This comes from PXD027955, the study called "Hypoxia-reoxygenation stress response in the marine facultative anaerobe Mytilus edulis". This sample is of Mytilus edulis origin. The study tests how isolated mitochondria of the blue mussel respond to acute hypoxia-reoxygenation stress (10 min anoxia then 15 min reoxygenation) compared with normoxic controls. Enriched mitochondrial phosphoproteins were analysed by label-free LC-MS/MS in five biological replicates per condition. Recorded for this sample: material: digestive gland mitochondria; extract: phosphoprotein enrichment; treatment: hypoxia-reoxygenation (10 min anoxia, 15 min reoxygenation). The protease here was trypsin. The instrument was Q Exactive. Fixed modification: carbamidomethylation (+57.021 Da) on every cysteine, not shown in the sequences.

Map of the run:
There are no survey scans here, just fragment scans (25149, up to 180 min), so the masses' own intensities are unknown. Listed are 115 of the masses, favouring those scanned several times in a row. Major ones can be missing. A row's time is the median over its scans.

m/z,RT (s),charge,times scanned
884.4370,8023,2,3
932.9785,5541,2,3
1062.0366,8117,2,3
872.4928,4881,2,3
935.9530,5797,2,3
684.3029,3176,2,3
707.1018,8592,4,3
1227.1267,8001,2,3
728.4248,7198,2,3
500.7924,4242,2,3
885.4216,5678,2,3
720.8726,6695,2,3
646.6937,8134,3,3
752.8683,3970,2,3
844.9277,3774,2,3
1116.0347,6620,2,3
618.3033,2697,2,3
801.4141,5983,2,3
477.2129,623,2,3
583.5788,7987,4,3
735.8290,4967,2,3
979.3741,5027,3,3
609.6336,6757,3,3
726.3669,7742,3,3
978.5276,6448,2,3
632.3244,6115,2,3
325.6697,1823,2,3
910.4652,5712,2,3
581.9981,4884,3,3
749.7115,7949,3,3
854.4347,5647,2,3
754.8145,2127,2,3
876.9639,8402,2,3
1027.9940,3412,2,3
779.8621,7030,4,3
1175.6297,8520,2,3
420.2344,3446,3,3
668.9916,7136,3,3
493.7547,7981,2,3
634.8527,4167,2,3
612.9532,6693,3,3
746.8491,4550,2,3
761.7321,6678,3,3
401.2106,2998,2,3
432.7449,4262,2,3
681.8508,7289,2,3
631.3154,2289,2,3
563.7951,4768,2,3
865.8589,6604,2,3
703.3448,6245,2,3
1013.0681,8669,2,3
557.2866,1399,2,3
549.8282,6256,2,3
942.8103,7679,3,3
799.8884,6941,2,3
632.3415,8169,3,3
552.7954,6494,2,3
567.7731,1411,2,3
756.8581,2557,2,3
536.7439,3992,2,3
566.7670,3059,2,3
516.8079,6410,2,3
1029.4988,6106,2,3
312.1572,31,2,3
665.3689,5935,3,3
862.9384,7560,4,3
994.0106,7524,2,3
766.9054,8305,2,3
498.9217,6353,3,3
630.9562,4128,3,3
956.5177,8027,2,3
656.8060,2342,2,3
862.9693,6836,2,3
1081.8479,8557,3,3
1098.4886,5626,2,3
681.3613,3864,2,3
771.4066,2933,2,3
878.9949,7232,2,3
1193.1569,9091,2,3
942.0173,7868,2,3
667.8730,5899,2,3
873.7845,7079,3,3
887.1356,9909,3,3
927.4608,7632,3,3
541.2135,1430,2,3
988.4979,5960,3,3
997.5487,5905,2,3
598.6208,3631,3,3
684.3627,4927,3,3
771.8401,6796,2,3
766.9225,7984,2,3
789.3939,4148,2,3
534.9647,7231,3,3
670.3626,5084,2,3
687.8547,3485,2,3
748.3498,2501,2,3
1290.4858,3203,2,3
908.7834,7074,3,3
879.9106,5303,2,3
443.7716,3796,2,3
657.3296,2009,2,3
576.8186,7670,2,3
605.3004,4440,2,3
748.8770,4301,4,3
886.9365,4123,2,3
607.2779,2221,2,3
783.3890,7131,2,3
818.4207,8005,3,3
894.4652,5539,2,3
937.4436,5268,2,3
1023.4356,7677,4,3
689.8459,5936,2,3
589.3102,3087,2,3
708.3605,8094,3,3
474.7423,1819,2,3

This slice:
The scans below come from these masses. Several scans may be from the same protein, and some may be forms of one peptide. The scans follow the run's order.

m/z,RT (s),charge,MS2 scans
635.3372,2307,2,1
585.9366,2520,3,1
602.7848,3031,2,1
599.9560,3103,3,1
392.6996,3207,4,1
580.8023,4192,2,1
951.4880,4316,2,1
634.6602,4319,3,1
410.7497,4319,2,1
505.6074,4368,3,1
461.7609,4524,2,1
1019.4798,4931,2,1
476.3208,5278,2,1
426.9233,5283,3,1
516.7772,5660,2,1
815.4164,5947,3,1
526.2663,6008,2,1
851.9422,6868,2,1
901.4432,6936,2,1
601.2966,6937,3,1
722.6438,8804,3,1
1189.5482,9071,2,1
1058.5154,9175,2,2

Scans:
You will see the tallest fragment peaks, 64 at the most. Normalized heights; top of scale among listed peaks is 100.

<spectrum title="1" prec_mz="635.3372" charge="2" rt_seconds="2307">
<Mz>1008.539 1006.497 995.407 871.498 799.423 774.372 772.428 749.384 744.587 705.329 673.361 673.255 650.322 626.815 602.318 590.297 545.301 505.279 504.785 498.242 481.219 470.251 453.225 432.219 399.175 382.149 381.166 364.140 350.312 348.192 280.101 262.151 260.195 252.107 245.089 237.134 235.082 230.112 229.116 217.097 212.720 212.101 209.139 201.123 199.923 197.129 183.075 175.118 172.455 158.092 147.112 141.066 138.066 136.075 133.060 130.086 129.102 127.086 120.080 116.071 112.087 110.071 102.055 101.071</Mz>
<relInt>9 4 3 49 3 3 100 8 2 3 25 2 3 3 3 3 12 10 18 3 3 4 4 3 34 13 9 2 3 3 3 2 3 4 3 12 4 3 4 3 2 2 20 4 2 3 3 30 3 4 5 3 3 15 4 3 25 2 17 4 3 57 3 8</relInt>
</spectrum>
Matches: {"FNHVVQIQER": "99%"}
From: ubiquitinyl hydrolase 1 (MEDL_16829, A0A8S3R4V8)
Fragment matches:
175.118: y1+ +R
432.219: y3+ +QE
545.301: y4+ +I
673.361: y5+ +Q
772.428: y6+ +V
871.498: y7+ +V
504.785: y8++ +H
399.175: b3+ +FNH
498.242: b4+ +V
158.092: y1-NH3+
245.089: b2-NH3+
381.166: b3-H2O+
382.149: b3-NH3+
481.219: b4-NH3+
470.251: a4+
209.139: int(HV-CO)
237.134: int(HV)
252.107: int(NH)
101.071: Q immonium
102.055: E immonium
110.071: H immonium
112.087: R-NH3 immonium
120.080: F immonium

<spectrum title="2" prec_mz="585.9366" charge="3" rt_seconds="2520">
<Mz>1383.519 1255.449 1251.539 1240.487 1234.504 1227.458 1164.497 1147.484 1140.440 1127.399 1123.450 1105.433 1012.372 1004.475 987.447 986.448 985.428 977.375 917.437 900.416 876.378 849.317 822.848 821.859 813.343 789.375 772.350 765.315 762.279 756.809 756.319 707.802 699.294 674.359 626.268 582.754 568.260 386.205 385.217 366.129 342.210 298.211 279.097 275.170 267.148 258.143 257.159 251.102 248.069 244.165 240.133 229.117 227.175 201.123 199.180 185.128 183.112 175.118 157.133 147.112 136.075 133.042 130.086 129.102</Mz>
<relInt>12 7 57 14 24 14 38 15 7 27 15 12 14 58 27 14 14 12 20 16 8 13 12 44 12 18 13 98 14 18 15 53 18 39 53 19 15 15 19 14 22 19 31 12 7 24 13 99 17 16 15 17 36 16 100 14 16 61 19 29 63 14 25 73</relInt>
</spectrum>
Matches: {"ILDYSCSQDRDQQK": "99%"}
From: ubiquitinyl hydrolase 1 (MEDL_16829, A0A8S3R4V8)
Fragment matches:
147.112: y1+ +K
275.170: y2+ +Q
674.359: y5+ +RDQ
789.375: y6+ +D
917.437: y7+ +Q
1004.475: y8+ +S
1164.497: y9+ +C
582.754: y9++
1251.539: y10+ +S
626.268: y10++
707.802: y11++ +Y
765.315: y12++ +D
821.859: y13++ +L
227.175: b2+ +IL
129.102: y1-H2O+
130.086: y1-NH3+
257.159: y2-H2O+
258.143: y2-NH3+
385.217: y3-H2O+
386.205: y3-NH3+
772.350: y6-NH3+
900.416: y7-NH3+
986.448: y8-H2O+
987.447: y8-NH3+
1147.484: y9-NH3+
1234.504: y10-NH3+
699.294: y11-NH3++
756.319: y12-H2O++
756.809: y12-NH3++
813.343: y13-NH3++
199.180: a2+
201.123: int(LD-CO)
229.117: int(LD)
248.069: int(SC)
251.102: int(YS)
279.097: int(DY)
366.129: int(DYS)
133.042: C(cam) immonium
136.075: Y immonium

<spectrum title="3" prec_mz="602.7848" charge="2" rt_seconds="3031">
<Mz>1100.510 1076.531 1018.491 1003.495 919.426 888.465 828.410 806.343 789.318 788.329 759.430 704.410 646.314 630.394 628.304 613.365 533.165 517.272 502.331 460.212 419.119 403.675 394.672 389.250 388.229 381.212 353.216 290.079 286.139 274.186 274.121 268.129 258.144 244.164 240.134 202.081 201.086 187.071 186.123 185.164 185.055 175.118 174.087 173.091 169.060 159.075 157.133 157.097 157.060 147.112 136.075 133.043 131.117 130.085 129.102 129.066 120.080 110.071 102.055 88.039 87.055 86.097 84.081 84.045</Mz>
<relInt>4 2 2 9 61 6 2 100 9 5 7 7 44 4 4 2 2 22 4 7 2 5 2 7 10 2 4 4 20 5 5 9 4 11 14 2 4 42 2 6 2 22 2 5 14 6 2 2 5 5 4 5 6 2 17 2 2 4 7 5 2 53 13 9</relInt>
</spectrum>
Matches: {"EGVLCEENVR": "99%"}
From: EEF2 (MEDL_37156, A0A8S3SSX2)
Fragment matches:
175.118: y1+ +R
274.186: y2+ +V
388.229: y3+ +N
517.272: y4+ +E
646.314: y5+ +E
806.343: y6+ +C
403.675: y6++
919.426: y7+ +L
460.212: y7++
1018.491: y8+ +V
187.071: b2+ +EG
286.139: b3+ +V
628.304: y5-H2O+
788.329: y6-H2O+
789.318: y6-NH3+
394.672: y6-H2O++
169.060: b2-H2O+
268.129: b3-H2O+
381.212: b4-H2O+
102.055: a1+
159.075: a2+
258.144: a3+
129.102: int(GV-CO)
157.097: int(GV)
274.121: int(LC)
290.079: int(CE)
419.119: int(CEE)
533.165: int(CEEN)
84.045: E-H2O immonium
86.097: L/I immonium
87.055: N immonium
133.043: C(cam) immonium

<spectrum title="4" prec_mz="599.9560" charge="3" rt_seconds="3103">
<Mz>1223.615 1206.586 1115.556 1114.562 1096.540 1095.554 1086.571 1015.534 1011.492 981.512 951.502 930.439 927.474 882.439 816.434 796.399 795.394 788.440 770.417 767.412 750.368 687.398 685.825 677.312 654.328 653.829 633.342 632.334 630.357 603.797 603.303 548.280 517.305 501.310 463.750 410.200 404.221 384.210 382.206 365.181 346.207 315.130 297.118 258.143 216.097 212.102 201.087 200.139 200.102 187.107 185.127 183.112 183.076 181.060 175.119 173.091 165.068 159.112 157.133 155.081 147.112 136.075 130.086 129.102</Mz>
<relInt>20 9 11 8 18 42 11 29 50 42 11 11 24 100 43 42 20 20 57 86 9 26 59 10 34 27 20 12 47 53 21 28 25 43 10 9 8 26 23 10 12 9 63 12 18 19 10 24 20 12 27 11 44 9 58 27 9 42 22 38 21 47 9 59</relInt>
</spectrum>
Matches: {"EANIM(+15.99)QNVDHENIVR": "99%"}
From: non-specific protein-tyrosine kinase (MEDL_1664, A0A8S3PQR1)
Fragment matches:
175.119: y1+ +R
501.310: y4+ +NIV
630.357: y5+ +E
767.412: y6+ +H
384.210: y6++
882.439: y7+ +D
981.512: y8+ +V
1095.554: y9+ +N
548.280: y9++
1223.615: y10+ +Q
685.825: y11++ +M(+15.99)
201.087: b2+ +EA
315.130: b3+ +N
1206.586: y10-NH3+
603.303: y10-H2O++
603.797: y10-NH3++
653.829: y11-CH4SO++
677.312: y11-NH3++
183.076: b2-H2O+
297.118: b3-H2O+
410.200: b4-H2O+
173.091: a2+
654.328: y11-CH4SO++ isotope

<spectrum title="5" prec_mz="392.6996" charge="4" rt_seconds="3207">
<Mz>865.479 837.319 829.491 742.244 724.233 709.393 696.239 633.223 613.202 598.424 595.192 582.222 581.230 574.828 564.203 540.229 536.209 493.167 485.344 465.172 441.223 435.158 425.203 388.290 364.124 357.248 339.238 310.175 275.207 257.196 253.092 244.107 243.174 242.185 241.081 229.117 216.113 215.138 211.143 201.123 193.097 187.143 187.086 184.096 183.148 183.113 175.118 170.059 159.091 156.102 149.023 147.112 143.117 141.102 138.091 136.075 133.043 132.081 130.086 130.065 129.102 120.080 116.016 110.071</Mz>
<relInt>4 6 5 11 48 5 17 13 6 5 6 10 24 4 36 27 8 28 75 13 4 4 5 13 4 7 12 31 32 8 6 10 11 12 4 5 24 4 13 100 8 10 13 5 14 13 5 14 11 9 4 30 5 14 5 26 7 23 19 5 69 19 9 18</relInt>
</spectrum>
Matches: {"DLEEDHACIPLKK": "99%"}
From: EEF2 (MEDL_37156, A0A8S3SSX2)
Fragment matches:
147.112: y1+ +K
275.207: y2+ +K
388.290: y3+ +L
485.344: y4+ +P
243.174: y4++
598.424: y5+ +I
829.491: y7+ +AC
229.117: b2+ +DL
129.102: y1-H2O+
130.086: y1-NH3+
257.196: y2-H2O+
201.123: a2+
339.238: int(PLK)
110.071: H immonium
133.043: C(cam) immonium

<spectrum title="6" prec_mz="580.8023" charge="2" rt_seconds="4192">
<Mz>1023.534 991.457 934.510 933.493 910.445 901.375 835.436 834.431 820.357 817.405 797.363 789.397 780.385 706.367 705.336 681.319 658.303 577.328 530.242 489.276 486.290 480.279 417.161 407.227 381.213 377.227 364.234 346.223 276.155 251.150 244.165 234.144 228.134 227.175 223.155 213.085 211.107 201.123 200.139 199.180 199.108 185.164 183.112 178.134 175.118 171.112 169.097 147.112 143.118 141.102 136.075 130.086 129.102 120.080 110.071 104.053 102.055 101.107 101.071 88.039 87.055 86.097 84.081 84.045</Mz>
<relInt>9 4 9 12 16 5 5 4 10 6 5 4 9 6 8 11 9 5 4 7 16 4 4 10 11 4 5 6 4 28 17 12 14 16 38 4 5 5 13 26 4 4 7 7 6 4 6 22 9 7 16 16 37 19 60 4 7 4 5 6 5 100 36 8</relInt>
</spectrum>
Matches: {"HLIDSDVFSK": "99%"}
From: Nicotinic receptor-associated protein 1,Protein BONZAI 1,Protein BONZAI 2,Copine-5,Copine-8,Copine-1,Copine-2,Copine-A,Copine-4,Cop ine-9,Copine-7,Copine-6,Protein BONZAI 3,Copine-3 (MEDL_65607, A0A8S3V7M3)
Fragment matches:
147.112: y1+ +K
234.144: y2+ +S
381.213: y3+ +F
480.279: y4+ +V
797.363: y7+ +DSD
910.445: y8+ +I
1023.534: y9+ +L
251.150: b2+ +HL
364.234: b3+ +I
681.319: b6+ +DSD
780.385: b7+ +V
129.102: y1-H2O+
130.086: y1-NH3+
346.223: b3-H2O+
223.155: a2+
199.180: int(LI-CO)
227.175: int(LI)
417.161: int(DSDV)
84.081: K-NH3 immonium
86.097: L/I immonium
88.039: D immonium
101.107: K immonium
110.071: H immonium
120.080: F immonium

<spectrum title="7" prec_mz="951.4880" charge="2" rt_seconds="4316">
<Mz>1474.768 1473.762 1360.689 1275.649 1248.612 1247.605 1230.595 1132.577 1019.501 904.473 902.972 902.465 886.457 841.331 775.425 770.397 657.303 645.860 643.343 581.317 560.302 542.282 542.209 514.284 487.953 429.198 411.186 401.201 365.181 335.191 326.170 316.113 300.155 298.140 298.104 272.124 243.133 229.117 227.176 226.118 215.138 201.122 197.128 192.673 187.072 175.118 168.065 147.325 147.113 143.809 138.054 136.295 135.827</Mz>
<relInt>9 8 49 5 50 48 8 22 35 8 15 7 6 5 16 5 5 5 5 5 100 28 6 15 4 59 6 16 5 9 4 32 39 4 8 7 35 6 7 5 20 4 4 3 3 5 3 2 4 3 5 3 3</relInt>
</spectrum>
Matches: {"IEGEIIDIDESKPQSTK": "99%"}
From: ubiquitinyl hydrolase 1 (MEDL_16829, A0A8S3R4V8)
Fragment matches:
147.113: y1+ +K
335.191: y3+ +ST
560.302: y5+ +PQ
775.425: y7+ +SK
904.473: y8+ +E
1019.501: y9+ +D
1132.577: y10+ +I
1247.605: y11+ +D
1360.689: y12+ +I
1473.762: y13+ +I
243.133: b2+ +IE
300.155: b3+ +G
429.198: b4+ +E
542.282: b5+ +I
770.397: b7+ +ID
886.457: y8-H2O+
1230.595: y11-NH3+
411.186: b4-H2O+
215.138: a2+
401.201: a4+
514.284: a5+
187.072: int(EG)
201.122: int(ID-CO)
226.118: int(PQ)
227.176: int(II)
229.117: int(ID)
298.104: int(EGE-H2O)
316.113: int(EGE)
1248.612: y11+ isotope
1474.768: y13+ isotope

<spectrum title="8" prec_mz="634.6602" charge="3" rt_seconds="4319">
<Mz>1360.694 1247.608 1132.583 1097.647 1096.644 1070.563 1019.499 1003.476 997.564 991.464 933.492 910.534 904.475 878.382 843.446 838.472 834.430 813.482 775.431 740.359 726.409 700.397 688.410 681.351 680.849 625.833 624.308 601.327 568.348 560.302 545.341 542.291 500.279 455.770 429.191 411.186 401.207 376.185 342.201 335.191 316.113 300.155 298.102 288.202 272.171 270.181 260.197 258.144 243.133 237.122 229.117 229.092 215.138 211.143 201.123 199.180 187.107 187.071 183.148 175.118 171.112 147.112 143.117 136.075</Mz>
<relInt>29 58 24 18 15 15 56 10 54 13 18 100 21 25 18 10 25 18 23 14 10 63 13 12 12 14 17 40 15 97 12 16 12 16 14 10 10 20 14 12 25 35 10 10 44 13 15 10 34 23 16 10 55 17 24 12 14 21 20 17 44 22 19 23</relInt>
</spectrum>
Same neutral mass as scan 7, in a different charge state and at about the same time. Shared peaks include that scan's y3+, y5+, y7+, y8+, y9+, y10+, y11+ and y12+.
Matches: {"IEGEIIDIDESKPQSTK": "99%"}
From: ubiquitinyl hydrolase 1 (MEDL_16829, A0A8S3R4V8)
Fragment matches:
147.112: y1+ +K
335.191: y3+ +ST
560.302: y5+ +PQ
775.431: y7+ +SK
904.475: y8+ +E
1019.499: y9+ +D
1132.583: y10+ +I
1247.608: y11+ +D
624.308: y11++
1360.694: y12+ +I
680.849: y12++
243.133: b2+ +IE
300.155: b3+ +G
411.186: b4-H2O+
215.138: a2+
298.102: int(EGE-H2O)
316.113: int(EGE)
342.201: int(IID)
681.351: y12++ isotope

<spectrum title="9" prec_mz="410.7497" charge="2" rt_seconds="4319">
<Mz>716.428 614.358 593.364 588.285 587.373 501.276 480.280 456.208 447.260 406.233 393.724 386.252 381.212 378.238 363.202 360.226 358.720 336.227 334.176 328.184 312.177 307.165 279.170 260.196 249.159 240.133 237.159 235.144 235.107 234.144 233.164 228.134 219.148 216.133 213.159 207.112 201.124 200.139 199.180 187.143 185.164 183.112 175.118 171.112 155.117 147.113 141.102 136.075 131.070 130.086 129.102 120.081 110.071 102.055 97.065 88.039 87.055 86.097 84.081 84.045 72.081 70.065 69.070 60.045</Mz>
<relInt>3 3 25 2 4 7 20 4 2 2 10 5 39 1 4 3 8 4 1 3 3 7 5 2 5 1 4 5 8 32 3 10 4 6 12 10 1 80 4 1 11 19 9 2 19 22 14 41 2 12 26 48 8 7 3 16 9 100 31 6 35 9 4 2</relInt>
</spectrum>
Matches: {"NILVFSK": "99%"}
From: non-specific protein-tyrosine kinase (MEDL_1664, A0A8S3PQR1)
Fragment matches:
147.113: y1+ +K
234.144: y2+ +S
381.212: y3+ +F
480.280: y4+ +V
593.364: y5+ +L
228.134: b2+ +NI
129.102: y1-H2O+
130.086: y1-NH3+
216.133: y2-H2O+
363.202: y3-H2O+
87.055: a1+
200.139: a2+
185.164: int(LV-CO)
207.112: int(FS-CO)
213.159: int(LV)
235.107: int(FS)
334.176: int(VFS)
360.226: int(LVF)
447.260: int(LVFS)
60.045: S immonium
72.081: V immonium
84.081: K-NH3 immonium
86.097: L/I immonium
120.081: F immonium

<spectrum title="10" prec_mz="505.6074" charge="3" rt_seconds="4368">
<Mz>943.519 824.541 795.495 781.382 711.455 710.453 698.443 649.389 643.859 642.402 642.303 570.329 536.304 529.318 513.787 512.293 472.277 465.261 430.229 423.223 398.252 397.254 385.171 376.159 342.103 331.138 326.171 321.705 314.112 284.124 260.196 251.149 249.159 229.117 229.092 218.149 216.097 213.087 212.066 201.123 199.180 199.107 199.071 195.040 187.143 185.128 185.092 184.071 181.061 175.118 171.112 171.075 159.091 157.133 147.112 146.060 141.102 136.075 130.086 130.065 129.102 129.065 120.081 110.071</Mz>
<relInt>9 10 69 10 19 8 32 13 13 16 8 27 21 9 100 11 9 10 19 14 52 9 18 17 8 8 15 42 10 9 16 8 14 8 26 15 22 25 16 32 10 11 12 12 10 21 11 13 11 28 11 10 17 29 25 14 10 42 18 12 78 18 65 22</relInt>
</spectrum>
Matches: {"NNFLPTADLPTRR": "99%"}
From: ubiquitinyl hydrolase 1 (MEDL_16829, A0A8S3R4V8)
Fragment matches:
175.118: y1+ +R
529.318: y4+ +PTR
642.402: y5+ +L
321.705: y5++
465.261: y8++ +TAD
513.787: y9++ +P
570.329: y10++ +L
643.859: y11++ +F
229.092: b2+ +NN
376.159: b3+ +F
512.293: y4-NH3+
212.066: b2-NH3+
326.171: int(DLP)
385.171: int(PTAD)
120.081: F immonium

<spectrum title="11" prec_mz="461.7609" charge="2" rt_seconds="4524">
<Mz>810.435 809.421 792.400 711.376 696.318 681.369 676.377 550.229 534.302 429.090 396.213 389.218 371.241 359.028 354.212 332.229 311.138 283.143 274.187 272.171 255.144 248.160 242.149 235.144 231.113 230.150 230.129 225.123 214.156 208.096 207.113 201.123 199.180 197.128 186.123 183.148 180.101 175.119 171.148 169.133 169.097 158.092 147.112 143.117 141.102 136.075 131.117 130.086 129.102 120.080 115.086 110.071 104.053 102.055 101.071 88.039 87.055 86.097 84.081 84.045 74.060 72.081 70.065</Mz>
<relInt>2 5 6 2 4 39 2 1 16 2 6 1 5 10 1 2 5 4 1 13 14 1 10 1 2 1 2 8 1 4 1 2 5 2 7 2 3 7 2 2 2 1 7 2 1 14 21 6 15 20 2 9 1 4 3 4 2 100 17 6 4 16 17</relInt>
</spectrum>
Matches: {"LQFYVPR": "99%"}
From: ubiquitinyl hydrolase 1 (MEDL_16829, A0A8S3R4V8)
Fragment matches:
175.119: y1+ +R
272.171: y2+ +P
371.241: y3+ +V
534.302: y4+ +Y
681.369: y5+ +F
809.421: y6+ +Q
242.149: b2+ +LQ
389.218: b3+ +F
158.092: y1-NH3+
255.144: y2-NH3+
354.212: y3-NH3+
792.400: y6-NH3+
225.123: b2-NH3+
214.156: a2+
169.133: int(VP-CO)
197.128: int(VP)
283.143: int(FY-CO)
311.138: int(FY)
70.065: P immonium
72.081: V immonium
84.045: Q-NH3 immonium
86.097: L/I immonium
101.071: Q immonium
120.080: F immonium
136.075: Y immonium

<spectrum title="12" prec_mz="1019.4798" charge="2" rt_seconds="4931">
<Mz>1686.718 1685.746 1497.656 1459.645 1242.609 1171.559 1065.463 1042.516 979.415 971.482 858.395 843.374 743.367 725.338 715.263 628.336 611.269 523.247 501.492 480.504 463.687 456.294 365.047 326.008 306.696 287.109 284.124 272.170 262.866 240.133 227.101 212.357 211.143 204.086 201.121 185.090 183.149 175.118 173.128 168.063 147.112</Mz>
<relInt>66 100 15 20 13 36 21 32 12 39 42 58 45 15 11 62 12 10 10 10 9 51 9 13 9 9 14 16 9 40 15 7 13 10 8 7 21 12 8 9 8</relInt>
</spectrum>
Matches: {"AAPLPEGCAEAIDN(+0.98)GDIAPR": "99%"}
From: EEF2 (MEDL_37156, A0A8S3SSX2)
Fragment matches:
175.118: y1+ +R
272.170: y2+ +P
456.294: y4+ +IA
628.336: y6+ +GD
743.367: y7+ +N(+0.98)
858.395: y8+ +D
971.482: y9+ +I
1042.516: y10+ +A
1171.559: y11+ +E
1242.609: y12+ +A
1459.645: y14+ +GC
1685.746: y16+ +PE
843.374: y16++
240.133: b3+ +AAP
183.149: int(PL-CO)
211.143: int(PL)
227.101: int(PE)
284.124: int(PEG)

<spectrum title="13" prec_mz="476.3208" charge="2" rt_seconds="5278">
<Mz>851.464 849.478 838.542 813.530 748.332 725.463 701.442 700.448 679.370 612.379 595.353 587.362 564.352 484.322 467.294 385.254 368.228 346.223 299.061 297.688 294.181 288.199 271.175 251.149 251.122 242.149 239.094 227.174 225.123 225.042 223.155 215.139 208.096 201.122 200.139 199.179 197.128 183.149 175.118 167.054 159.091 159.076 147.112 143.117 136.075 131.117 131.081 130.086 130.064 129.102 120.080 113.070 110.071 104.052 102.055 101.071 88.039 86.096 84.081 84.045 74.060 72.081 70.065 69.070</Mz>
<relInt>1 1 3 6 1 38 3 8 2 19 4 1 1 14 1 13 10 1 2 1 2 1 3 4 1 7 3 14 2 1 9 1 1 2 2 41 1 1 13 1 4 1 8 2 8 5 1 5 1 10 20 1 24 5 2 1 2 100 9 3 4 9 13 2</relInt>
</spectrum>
Matches: {"LILQVPLR": "99%"}
From: ubiquitinyl hydrolase 1 (MEDL_16829, A0A8S3R4V8)
Fragment matches:
175.118: y1+ +R
288.199: y2+ +L
385.254: y3+ +P
484.322: y4+ +V
612.379: y5+ +Q
725.463: y6+ +L
838.542: y7+ +I
227.174: b2+ +LI
271.175: y2-NH3+
368.228: y3-NH3+
467.294: y4-NH3+
595.353: y5-NH3+
199.179: a2+
197.128: int(VP)
242.149: int(LQ)
70.065: P immonium
72.081: V immonium
84.045: Q-NH3 immonium
86.096: L/I immonium
101.071: Q immonium

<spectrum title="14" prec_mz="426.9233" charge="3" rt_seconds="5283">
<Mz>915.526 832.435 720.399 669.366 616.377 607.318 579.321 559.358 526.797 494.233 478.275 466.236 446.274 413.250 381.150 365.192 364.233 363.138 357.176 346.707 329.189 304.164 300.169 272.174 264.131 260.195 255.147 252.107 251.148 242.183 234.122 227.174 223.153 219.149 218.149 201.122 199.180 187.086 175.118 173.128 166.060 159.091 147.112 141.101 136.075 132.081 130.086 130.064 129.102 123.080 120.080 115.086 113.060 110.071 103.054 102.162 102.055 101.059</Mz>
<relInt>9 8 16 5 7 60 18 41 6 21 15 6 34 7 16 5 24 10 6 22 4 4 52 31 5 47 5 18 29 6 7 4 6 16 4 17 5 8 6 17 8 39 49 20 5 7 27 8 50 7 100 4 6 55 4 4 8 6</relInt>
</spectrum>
Matches: {"LLHNEILWLK": "99%"}
From: ubiquitinyl hydrolase 1 (MEDL_16829, A0A8S3R4V8)
Fragment matches:
147.112: y1+ +K
260.195: y2+ +L
446.274: y3+ +W
559.358: y4+ +L
915.526: y7+ +NEI
526.797: y8++ +H
227.174: b2+ +LL
364.233: b3+ +H
478.275: b4+ +N
607.318: b5+ +E
304.164: b5++
720.399: b6+ +I
129.102: y1-H2O+
130.086: y1-NH3+
242.183: y2-H2O+
199.180: a2+
579.321: a5+
223.153: int(LH-CO)
251.148: int(LH)
252.107: int(HN)
272.174: int(LW-CO)
300.169: int(LW)
357.176: int(NEI)
363.138: int(HNE-H2O)
365.192: int(LHN)
381.150: int(HNE)
413.250: int(ILW)
494.233: int(LHNE)
102.055: E immonium
110.071: H immonium
159.091: W immonium

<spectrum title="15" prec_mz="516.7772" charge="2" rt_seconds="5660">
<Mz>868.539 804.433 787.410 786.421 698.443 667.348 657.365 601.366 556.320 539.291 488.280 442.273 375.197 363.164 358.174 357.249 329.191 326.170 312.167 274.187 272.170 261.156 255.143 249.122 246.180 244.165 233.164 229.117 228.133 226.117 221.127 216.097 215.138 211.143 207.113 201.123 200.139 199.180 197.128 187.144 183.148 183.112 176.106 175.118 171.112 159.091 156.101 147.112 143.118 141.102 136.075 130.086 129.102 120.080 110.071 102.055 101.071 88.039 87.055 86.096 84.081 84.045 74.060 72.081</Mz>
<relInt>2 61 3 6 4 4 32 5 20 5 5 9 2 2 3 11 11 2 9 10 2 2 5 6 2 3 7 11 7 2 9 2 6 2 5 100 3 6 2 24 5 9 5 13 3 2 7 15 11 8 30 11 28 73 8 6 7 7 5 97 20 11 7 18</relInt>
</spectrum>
Matches: {"DIFTNLGPR": "99%"}
From: ubiquitinyl hydrolase 1 (MEDL_16829, A0A8S3R4V8)
Fragment matches:
175.118: y1+ +R
272.170: y2+ +P
329.191: y3+ +G
442.273: y4+ +L
556.320: y5+ +N
657.365: y6+ +T
804.433: y7+ +F
229.117: b2+ +DI
255.143: y2-NH3+
312.167: y3-NH3+
539.291: y5-NH3+
786.421: y7-H2O+
787.410: y7-NH3+
358.174: b3-H2O+
88.039: a1+
201.123: a2+
143.118: int(LG-CO)
171.112: int(LG)
200.139: int(NL-CO)
216.097: int(TN)
221.127: int(FT-CO)
228.133: int(NL)
249.122: int(FT)
363.164: int(FTN)
74.060: T immonium
86.096: L/I immonium
87.055: N immonium
120.080: F immonium

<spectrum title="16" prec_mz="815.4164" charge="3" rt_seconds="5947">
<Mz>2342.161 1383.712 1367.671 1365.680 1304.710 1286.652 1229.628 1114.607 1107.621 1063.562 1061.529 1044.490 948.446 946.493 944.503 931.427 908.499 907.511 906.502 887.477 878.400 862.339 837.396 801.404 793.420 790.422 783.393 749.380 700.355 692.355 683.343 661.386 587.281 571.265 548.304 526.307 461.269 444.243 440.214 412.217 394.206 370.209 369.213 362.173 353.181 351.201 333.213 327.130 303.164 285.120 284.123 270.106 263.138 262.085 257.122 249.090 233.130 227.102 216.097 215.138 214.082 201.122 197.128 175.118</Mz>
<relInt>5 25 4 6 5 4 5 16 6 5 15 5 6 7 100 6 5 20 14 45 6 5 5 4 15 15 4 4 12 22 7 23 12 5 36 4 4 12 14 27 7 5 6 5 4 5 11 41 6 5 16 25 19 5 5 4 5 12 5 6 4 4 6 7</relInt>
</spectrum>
Matches: {"SSGVQQITM(+15.99)IPGDGIGPEISQSVK": "99%"}
From: isocitrate dehydrogenase (NAD(+)) (MEDL_51462, A0A8S3TZL8)
Fragment matches:
333.213: y3+ +SVK
461.269: y4+ +Q
548.304: y5+ +S
661.386: y6+ +I
790.422: y7+ +E
887.477: y8+ +P
444.243: y8++
944.503: y9+ +G
1114.607: y11+ +GI
1229.628: y12+ +D
1286.652: y13+ +G
1383.712: y14+ +P
692.355: y14++
587.281: b6+
700.355: b7+ +I
801.404: b8+ +T
948.446: b9+ +M(+15.99)
1061.529: b10+ +I
1365.680: y14-H2O+
214.082: b3-H2O+
683.343: b7-NH3+
783.393: b8-H2O+
931.427: b9-NH3+
1044.490: b10-NH3+
197.128: int(IT-H2O)
201.122: int(IS)
215.138: int(IT)
216.097: int(SQ)
227.102: int(PE)
249.090: int(TM(+15.99))
257.122: int(QQ)
270.106: int(PGD)
284.123: int(GPE)
327.130: int(PGDG)
362.173: int(ITM(+15.99))
370.209: int(QQI)
440.214: int(PGDGI)

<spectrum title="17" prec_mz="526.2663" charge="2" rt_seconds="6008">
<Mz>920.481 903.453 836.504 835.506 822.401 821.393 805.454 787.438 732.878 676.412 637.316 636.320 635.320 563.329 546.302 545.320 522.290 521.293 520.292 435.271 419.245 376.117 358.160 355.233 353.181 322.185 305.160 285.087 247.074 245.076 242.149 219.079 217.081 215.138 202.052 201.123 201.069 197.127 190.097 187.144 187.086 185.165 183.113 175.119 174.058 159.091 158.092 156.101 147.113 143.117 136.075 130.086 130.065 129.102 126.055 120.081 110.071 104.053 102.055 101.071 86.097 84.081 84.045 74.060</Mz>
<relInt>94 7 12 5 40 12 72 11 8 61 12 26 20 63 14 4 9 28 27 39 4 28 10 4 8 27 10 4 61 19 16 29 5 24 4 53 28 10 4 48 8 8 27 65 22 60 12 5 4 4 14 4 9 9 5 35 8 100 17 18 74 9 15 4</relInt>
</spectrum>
Matches: {"(+42.01)-M(+15.99)EGLQLFR": "60%", "(+42.01)-M(+15.99)GELQLFR": "25%"}
Two adjacent residues could be the other way round.
From: Probable ATP-dependent RNA helicase DDX52 (MEDL_41044, A0A8S3T3A2), if the peptide is right
Fragment matches (first sequence):
175.119: y1+ +R
322.185: y2+ +F
435.271: y3+ +L
563.329: y4+ +Q
676.412: y5+ +L
376.117: b3+ +(+42.01)-M(+15.99)EG
158.092: y1-NH3+
305.160: y2-NH3+
545.320: y4-H2O+
546.302: y4-NH3+
355.233: int(LQL)
84.045: E-H2O immonium
86.097: L/I immonium
101.071: Q immonium
102.055: E immonium
104.053: M immonium
120.081: F immonium

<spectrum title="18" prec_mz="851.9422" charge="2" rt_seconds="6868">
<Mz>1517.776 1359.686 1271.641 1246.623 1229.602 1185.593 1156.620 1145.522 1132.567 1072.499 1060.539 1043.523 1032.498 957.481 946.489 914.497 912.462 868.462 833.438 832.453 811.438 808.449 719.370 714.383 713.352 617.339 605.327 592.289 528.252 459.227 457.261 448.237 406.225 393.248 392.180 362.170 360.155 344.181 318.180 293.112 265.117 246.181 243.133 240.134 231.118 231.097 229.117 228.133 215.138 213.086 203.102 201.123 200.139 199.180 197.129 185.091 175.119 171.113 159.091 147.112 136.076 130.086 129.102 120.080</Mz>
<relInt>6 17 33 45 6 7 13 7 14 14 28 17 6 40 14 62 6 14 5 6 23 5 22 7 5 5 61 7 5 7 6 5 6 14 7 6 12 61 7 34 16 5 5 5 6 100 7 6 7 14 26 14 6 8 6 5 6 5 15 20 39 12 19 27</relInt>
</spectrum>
Matches: {"TEIIWNNLNPDFVK": "99%"}
From: Nicotinic receptor-associated protein 1,Protein BONZAI 1,Protein BONZAI 2,Copine-5,Copine-8,Copine-1,Copine-2,Copine-A,Copine-4,Cop ine-9,Copine-7,Copine-6,Protein BONZAI 3,Copine-3 (MEDL_65607, A0A8S3V7M3)
Fragment matches:
147.112: y1+ +K
246.181: y2+ +V
393.248: y3+ +F
605.327: y5+ +PD
719.370: y6+ +N
832.453: y7+ +L
946.489: y8+ +N
1060.539: y9+ +N
1246.623: y10+ +W
231.097: b2+ +TE
344.181: b3+ +I
457.261: b4+ +I
129.102: y1-H2O+
130.086: y1-NH3+
1229.602: y10-NH3+
213.086: b2-H2O+
203.102: a2+
200.139: int(NL-CO)
215.138: int(EI-CO)
228.133: int(NL)
243.133: int(EI)
360.155: int(PDF)
362.170: int(DFV)
528.252: int(IWNN)
120.080: F immonium
159.091: W immonium

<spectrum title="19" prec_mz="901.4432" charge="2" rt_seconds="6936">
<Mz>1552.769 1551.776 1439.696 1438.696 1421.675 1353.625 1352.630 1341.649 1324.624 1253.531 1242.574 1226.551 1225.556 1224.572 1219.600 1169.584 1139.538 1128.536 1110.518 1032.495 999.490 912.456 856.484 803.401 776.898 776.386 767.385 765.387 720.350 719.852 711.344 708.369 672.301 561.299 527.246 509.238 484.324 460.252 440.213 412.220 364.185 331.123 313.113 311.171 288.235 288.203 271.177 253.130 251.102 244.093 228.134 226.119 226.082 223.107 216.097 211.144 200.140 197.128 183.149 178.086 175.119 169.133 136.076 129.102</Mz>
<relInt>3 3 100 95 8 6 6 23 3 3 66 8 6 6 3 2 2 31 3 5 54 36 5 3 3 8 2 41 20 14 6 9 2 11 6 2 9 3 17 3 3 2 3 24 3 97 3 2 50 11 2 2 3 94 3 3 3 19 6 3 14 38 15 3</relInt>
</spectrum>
Matches: {"SYLPVNESFGFTGDLR": "99%"}
From: a variant or close relative of EEF2 (MEDL_37156, A0A8S3SSX2)
Fragment matches:
175.119: y1+ +R
288.203: y2+ +L
460.252: y4+ +GD
561.299: y5+ +T
708.369: y6+ +F
765.387: y7+ +G
912.456: y8+ +F
999.490: y9+ +S
1128.536: y10+ +E
1242.574: y11+ +N
1341.649: y12+ +V
1438.696: y13+ +P
719.852: y13++
1551.776: y14+ +L
776.386: y14++
251.102: b2+ +SY
364.185: b3+ +L
803.401: b7+
271.177: y2-NH3+
1110.518: y10-H2O+
1225.556: y11-NH3+
1421.675: y13-NH3+
711.344: y13-NH3++
767.385: y14-H2O++
1324.624: b12-H2O+
223.107: a2+
169.133: int(PV-CO)
183.149: int(LP-CO)
197.128: int(PV)
211.144: int(LP)
216.097: int(NE-CO)
226.082: int(NE-H2O)
244.093: int(NE)
311.171: int(PVN)
313.113: int(NES-H2O)
331.123: int(NES)
440.213: int(PVNE)
527.246: int(PVNES)
136.076: Y immonium
720.350: y13++ isotope
1226.551: y11-NH3+ isotope
1439.696: y13+ isotope
1552.769: y14+ isotope

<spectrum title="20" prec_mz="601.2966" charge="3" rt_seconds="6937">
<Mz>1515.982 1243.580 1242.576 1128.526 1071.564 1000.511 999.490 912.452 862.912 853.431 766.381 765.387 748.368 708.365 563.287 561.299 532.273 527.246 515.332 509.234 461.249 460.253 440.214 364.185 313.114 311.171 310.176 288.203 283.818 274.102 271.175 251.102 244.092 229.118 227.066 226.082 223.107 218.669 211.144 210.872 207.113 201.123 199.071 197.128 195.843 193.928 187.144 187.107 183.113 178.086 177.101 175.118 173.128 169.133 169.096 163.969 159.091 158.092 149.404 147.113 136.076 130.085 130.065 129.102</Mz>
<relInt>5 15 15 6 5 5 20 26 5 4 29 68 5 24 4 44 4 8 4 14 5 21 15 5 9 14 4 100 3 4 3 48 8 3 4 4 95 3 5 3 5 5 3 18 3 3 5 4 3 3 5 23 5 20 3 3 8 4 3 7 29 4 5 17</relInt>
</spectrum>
The same neutral mass as scan 19, at another charge and at about the same time. Recurring here: that scan's y4+, y5+, y6+, y7+, y8+, y9+, y10+ and y11+.
Matches: {"SYLPVNESFGFTGDLR": "99%"}
From: a variant or close relative of EEF2 (MEDL_37156, A0A8S3SSX2)
Fragment matches:
175.118: y1+ +R
288.203: y2+ +L
460.253: y4+ +GD
561.299: y5+ +T
708.365: y6+ +F
765.387: y7+ +G
912.452: y8+ +F
999.490: y9+ +S
1128.526: y10+ +E
1242.576: y11+ +N
251.102: b2+ +SY
364.185: b3+ +L
158.092: y1-NH3+
271.175: y2-NH3+
748.368: y7-NH3+
223.107: a2+
169.133: int(PV-CO)
197.128: int(PV)
201.123: int(DL-CO)
211.144: int(LP)
226.082: int(NE-H2O)
229.118: int(DL)
244.092: int(NE)
274.102: int(TGD)
311.171: int(PVN)
440.214: int(PVNE)
527.246: int(PVNES)
136.076: Y immonium
1243.580: y11+ isotope

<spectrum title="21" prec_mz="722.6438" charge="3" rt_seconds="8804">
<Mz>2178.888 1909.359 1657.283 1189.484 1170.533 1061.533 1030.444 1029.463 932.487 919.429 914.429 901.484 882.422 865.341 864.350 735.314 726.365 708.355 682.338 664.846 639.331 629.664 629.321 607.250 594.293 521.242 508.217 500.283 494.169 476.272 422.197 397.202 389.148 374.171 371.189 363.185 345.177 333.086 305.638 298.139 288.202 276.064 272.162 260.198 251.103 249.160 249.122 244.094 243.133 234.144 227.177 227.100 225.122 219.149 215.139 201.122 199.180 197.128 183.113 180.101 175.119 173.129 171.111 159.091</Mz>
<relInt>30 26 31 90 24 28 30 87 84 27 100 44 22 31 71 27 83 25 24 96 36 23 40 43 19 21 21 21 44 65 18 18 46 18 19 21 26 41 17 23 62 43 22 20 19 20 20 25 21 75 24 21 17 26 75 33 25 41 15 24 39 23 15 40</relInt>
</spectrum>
Matches: {"LCDFAQEICDGMSYLESK": "99%"}
From: non-specific protein-tyrosine kinase (MEDL_1664, A0A8S3PQR1)
Fragment matches:
234.144: y2+ +SK
363.185: y3+ +E
476.272: y4+ +L
639.331: y5+ +Y
726.365: y6+ +S
914.429: y8+ +GM
1029.463: y9+ +D
1189.484: y10+ +C
389.148: b3+ +LCD
607.250: b5+ +FA
735.314: b6+ +Q
864.350: b7+ +E
345.177: y3-H2O+
708.355: y6-H2O+
333.086: int(CDG)
371.189: int(QEI)
494.169: int(CDFA)

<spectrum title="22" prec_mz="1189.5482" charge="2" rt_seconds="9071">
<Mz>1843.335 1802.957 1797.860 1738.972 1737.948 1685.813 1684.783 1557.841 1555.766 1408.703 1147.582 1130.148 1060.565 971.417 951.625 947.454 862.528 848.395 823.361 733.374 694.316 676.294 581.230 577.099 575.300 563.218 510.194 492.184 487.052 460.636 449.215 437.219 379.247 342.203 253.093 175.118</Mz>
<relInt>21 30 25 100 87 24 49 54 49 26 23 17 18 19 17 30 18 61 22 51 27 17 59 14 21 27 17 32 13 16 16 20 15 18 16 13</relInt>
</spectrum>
Matches: {"EQHDALEFFNSLVDSADEALK": "90%"}
From: ubiquitinyl hydrolase 1 (MEDL_16829, A0A8S3R4V8)
Fragment matches:
575.300: y5+
733.374: y7+ +SA
848.395: y8+ +D
947.454: y9+ +V
1060.565: y10+ +L
1147.582: y11+ +S
1408.703: y13+ +FN
1555.766: y14+ +F
1684.783: y15+ +E
1797.860: y16+ +L
510.194: b4+
581.230: b5+ +A
694.316: b6+ +L
823.361: b7+ +E
492.184: b4-H2O+
563.218: b5-H2O+
676.294: b6-H2O+
253.093: int(HD)

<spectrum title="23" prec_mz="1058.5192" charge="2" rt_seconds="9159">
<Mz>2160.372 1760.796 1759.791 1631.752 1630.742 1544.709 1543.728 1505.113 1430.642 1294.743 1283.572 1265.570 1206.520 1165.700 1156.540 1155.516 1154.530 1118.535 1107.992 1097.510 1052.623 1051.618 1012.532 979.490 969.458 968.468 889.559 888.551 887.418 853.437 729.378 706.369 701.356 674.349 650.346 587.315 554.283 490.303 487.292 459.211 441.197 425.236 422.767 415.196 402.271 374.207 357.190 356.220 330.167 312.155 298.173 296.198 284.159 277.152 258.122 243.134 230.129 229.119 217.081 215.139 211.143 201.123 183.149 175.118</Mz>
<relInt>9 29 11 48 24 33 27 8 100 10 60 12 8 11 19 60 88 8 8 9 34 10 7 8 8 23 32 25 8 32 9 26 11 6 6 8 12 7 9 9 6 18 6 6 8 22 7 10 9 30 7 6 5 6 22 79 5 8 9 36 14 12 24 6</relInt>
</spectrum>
Matches: none found
A peptide near this m/z would explain some peaks: IEIESLFEGEDFSETLTR (2+, m/z 1058.01): y1+ 175.118, b2+ 243.134, b3+ 356.220, y6+ 706.369, y7+ 853.437, y8+ 968.468, y9+ 1097.510, y10+ 1154.530, y11+ 1283.572, y12+ 1430.642, y13+ 1543.728, y15+ 1759.791

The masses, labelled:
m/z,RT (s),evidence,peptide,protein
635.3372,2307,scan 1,FNHVVQIQER,ubiquitinyl hydrolase 1 (A0A8S3R4V8)
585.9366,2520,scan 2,ILDYSCSQDRDQQK,ubiquitinyl hydrolase 1 (A0A8S3R4V8)
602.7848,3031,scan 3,EGVLCEENVR,EEF2 (A0A8S3SSX2)
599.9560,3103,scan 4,EANIM(+15.99)QNVDHENIVR,non-specific protein-tyrosine kinase (A0A8S3PQR1)
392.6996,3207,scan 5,DLEEDHACIPLKK,EEF2 (A0A8S3SSX2)
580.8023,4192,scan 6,HLIDSDVFSK,"Nicotinic receptor-associated protein 1,Protein BONZAI 1,Protein BONZAI 2,Copine-5,Copine-8,Copine-1,Copine-2,Copine-A,Copine-4,Cop ine-9,Copine-7,Copine-6,Protein BONZAI 3,Copine-3 (A0A8S3V7M3)"
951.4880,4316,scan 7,IEGEIIDIDESKPQSTK,ubiquitinyl hydrolase 1 (A0A8S3R4V8)
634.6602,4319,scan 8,IEGEIIDIDESKPQSTK,ubiquitinyl hydrolase 1 (A0A8S3R4V8)
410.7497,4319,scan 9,NILVFSK,non-specific protein-tyrosine kinase (A0A8S3PQR1)
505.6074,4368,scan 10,NNFLPTADLPTRR,ubiquitinyl hydrolase 1 (A0A8S3R4V8)
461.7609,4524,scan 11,LQFYVPR,ubiquitinyl hydrolase 1 (A0A8S3R4V8)
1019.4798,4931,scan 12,AAPLPEGCAEAIDN(+0.98)GDIAPR,EEF2 (A0A8S3SSX2)
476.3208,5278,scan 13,LILQVPLR,ubiquitinyl hydrolase 1 (A0A8S3R4V8)
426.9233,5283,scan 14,LLHNEILWLK,ubiquitinyl hydrolase 1 (A0A8S3R4V8)
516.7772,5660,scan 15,DIFTNLGPR,ubiquitinyl hydrolase 1 (A0A8S3R4V8)
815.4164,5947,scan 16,SSGVQQITM(+15.99)IPGDGIGPEISQSVK,isocitrate dehydrogenase (NAD(+)) (A0A8S3TZL8)
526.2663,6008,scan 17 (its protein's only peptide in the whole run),(+42.01)-M(+15.99)EGLQLFR (uncertain),"Probable ATP-dependent RNA helicase DDX52 (A0A8S3T3A2), if the peptide is right (rests on one peptide)"
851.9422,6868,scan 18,TEIIWNNLNPDFVK,"Nicotinic receptor-associated protein 1,Protein BONZAI 1,Protein BONZAI 2,Copine-5,Copine-8,Copine-1,Copine-2,Copine-A,Copine-4,Cop ine-9,Copine-7,Copine-6,Protein BONZAI 3,Copine-3 (A0A8S3V7M3)"
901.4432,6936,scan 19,SYLPVNESFGFTGDLR,a variant or close relative of EEF2 (A0A8S3SSX2)
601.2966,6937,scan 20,SYLPVNESFGFTGDLR,a variant or close relative of EEF2 (A0A8S3SSX2)
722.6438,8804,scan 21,LCDFAQEICDGMSYLESK,non-specific protein-tyrosine kinase (A0A8S3PQR1)
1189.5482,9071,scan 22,EQHDALEFFNSLVDSADEALK,ubiquitinyl hydrolase 1 (A0A8S3R4V8)
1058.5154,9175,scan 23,unknown,-

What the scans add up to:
- Scans 1, 2, 7, 8, 10, 11, 13, 14, 15 and 22: 9 peptides of ubiquitinyl hydrolase 1 (MEDL_16829, A0A8S3R4V8). These scans cover residues 539-552, 652-661, 800-808, 953-960, 1132-1144, 1392-1401, 1645-1651, 1668-1688 and 1821-1837 of its 2565 residues.
- Scans 3, 5, 12, 19 and 20: 4 peptides of EEF2 (MEDL_37156, A0A8S3SSX2) or of its close relatives.
- Scans 4, 9 and 21: 3 peptides of non-specific protein-tyrosine kinase (MEDL_1664, A0A8S3PQR1). These scans cover residues 105-119, 161-178 and 189-195 of its 1434 residues.
- Scans 6 and 18: 2 peptides of Nicotinic receptor-associated protein 1,Protein BONZAI 1,Protein BONZAI 2,Copine-5,Copine-8,Copine-1,Copine-2,Copine-A,Copine-4,Cop ine-9,Copine-7,Copine-6,Protein BONZAI 3,Copine-3 (MEDL_65607, A0A8S3V7M3). These scans cover residues 26-35 and 58-71 of its 562 residues.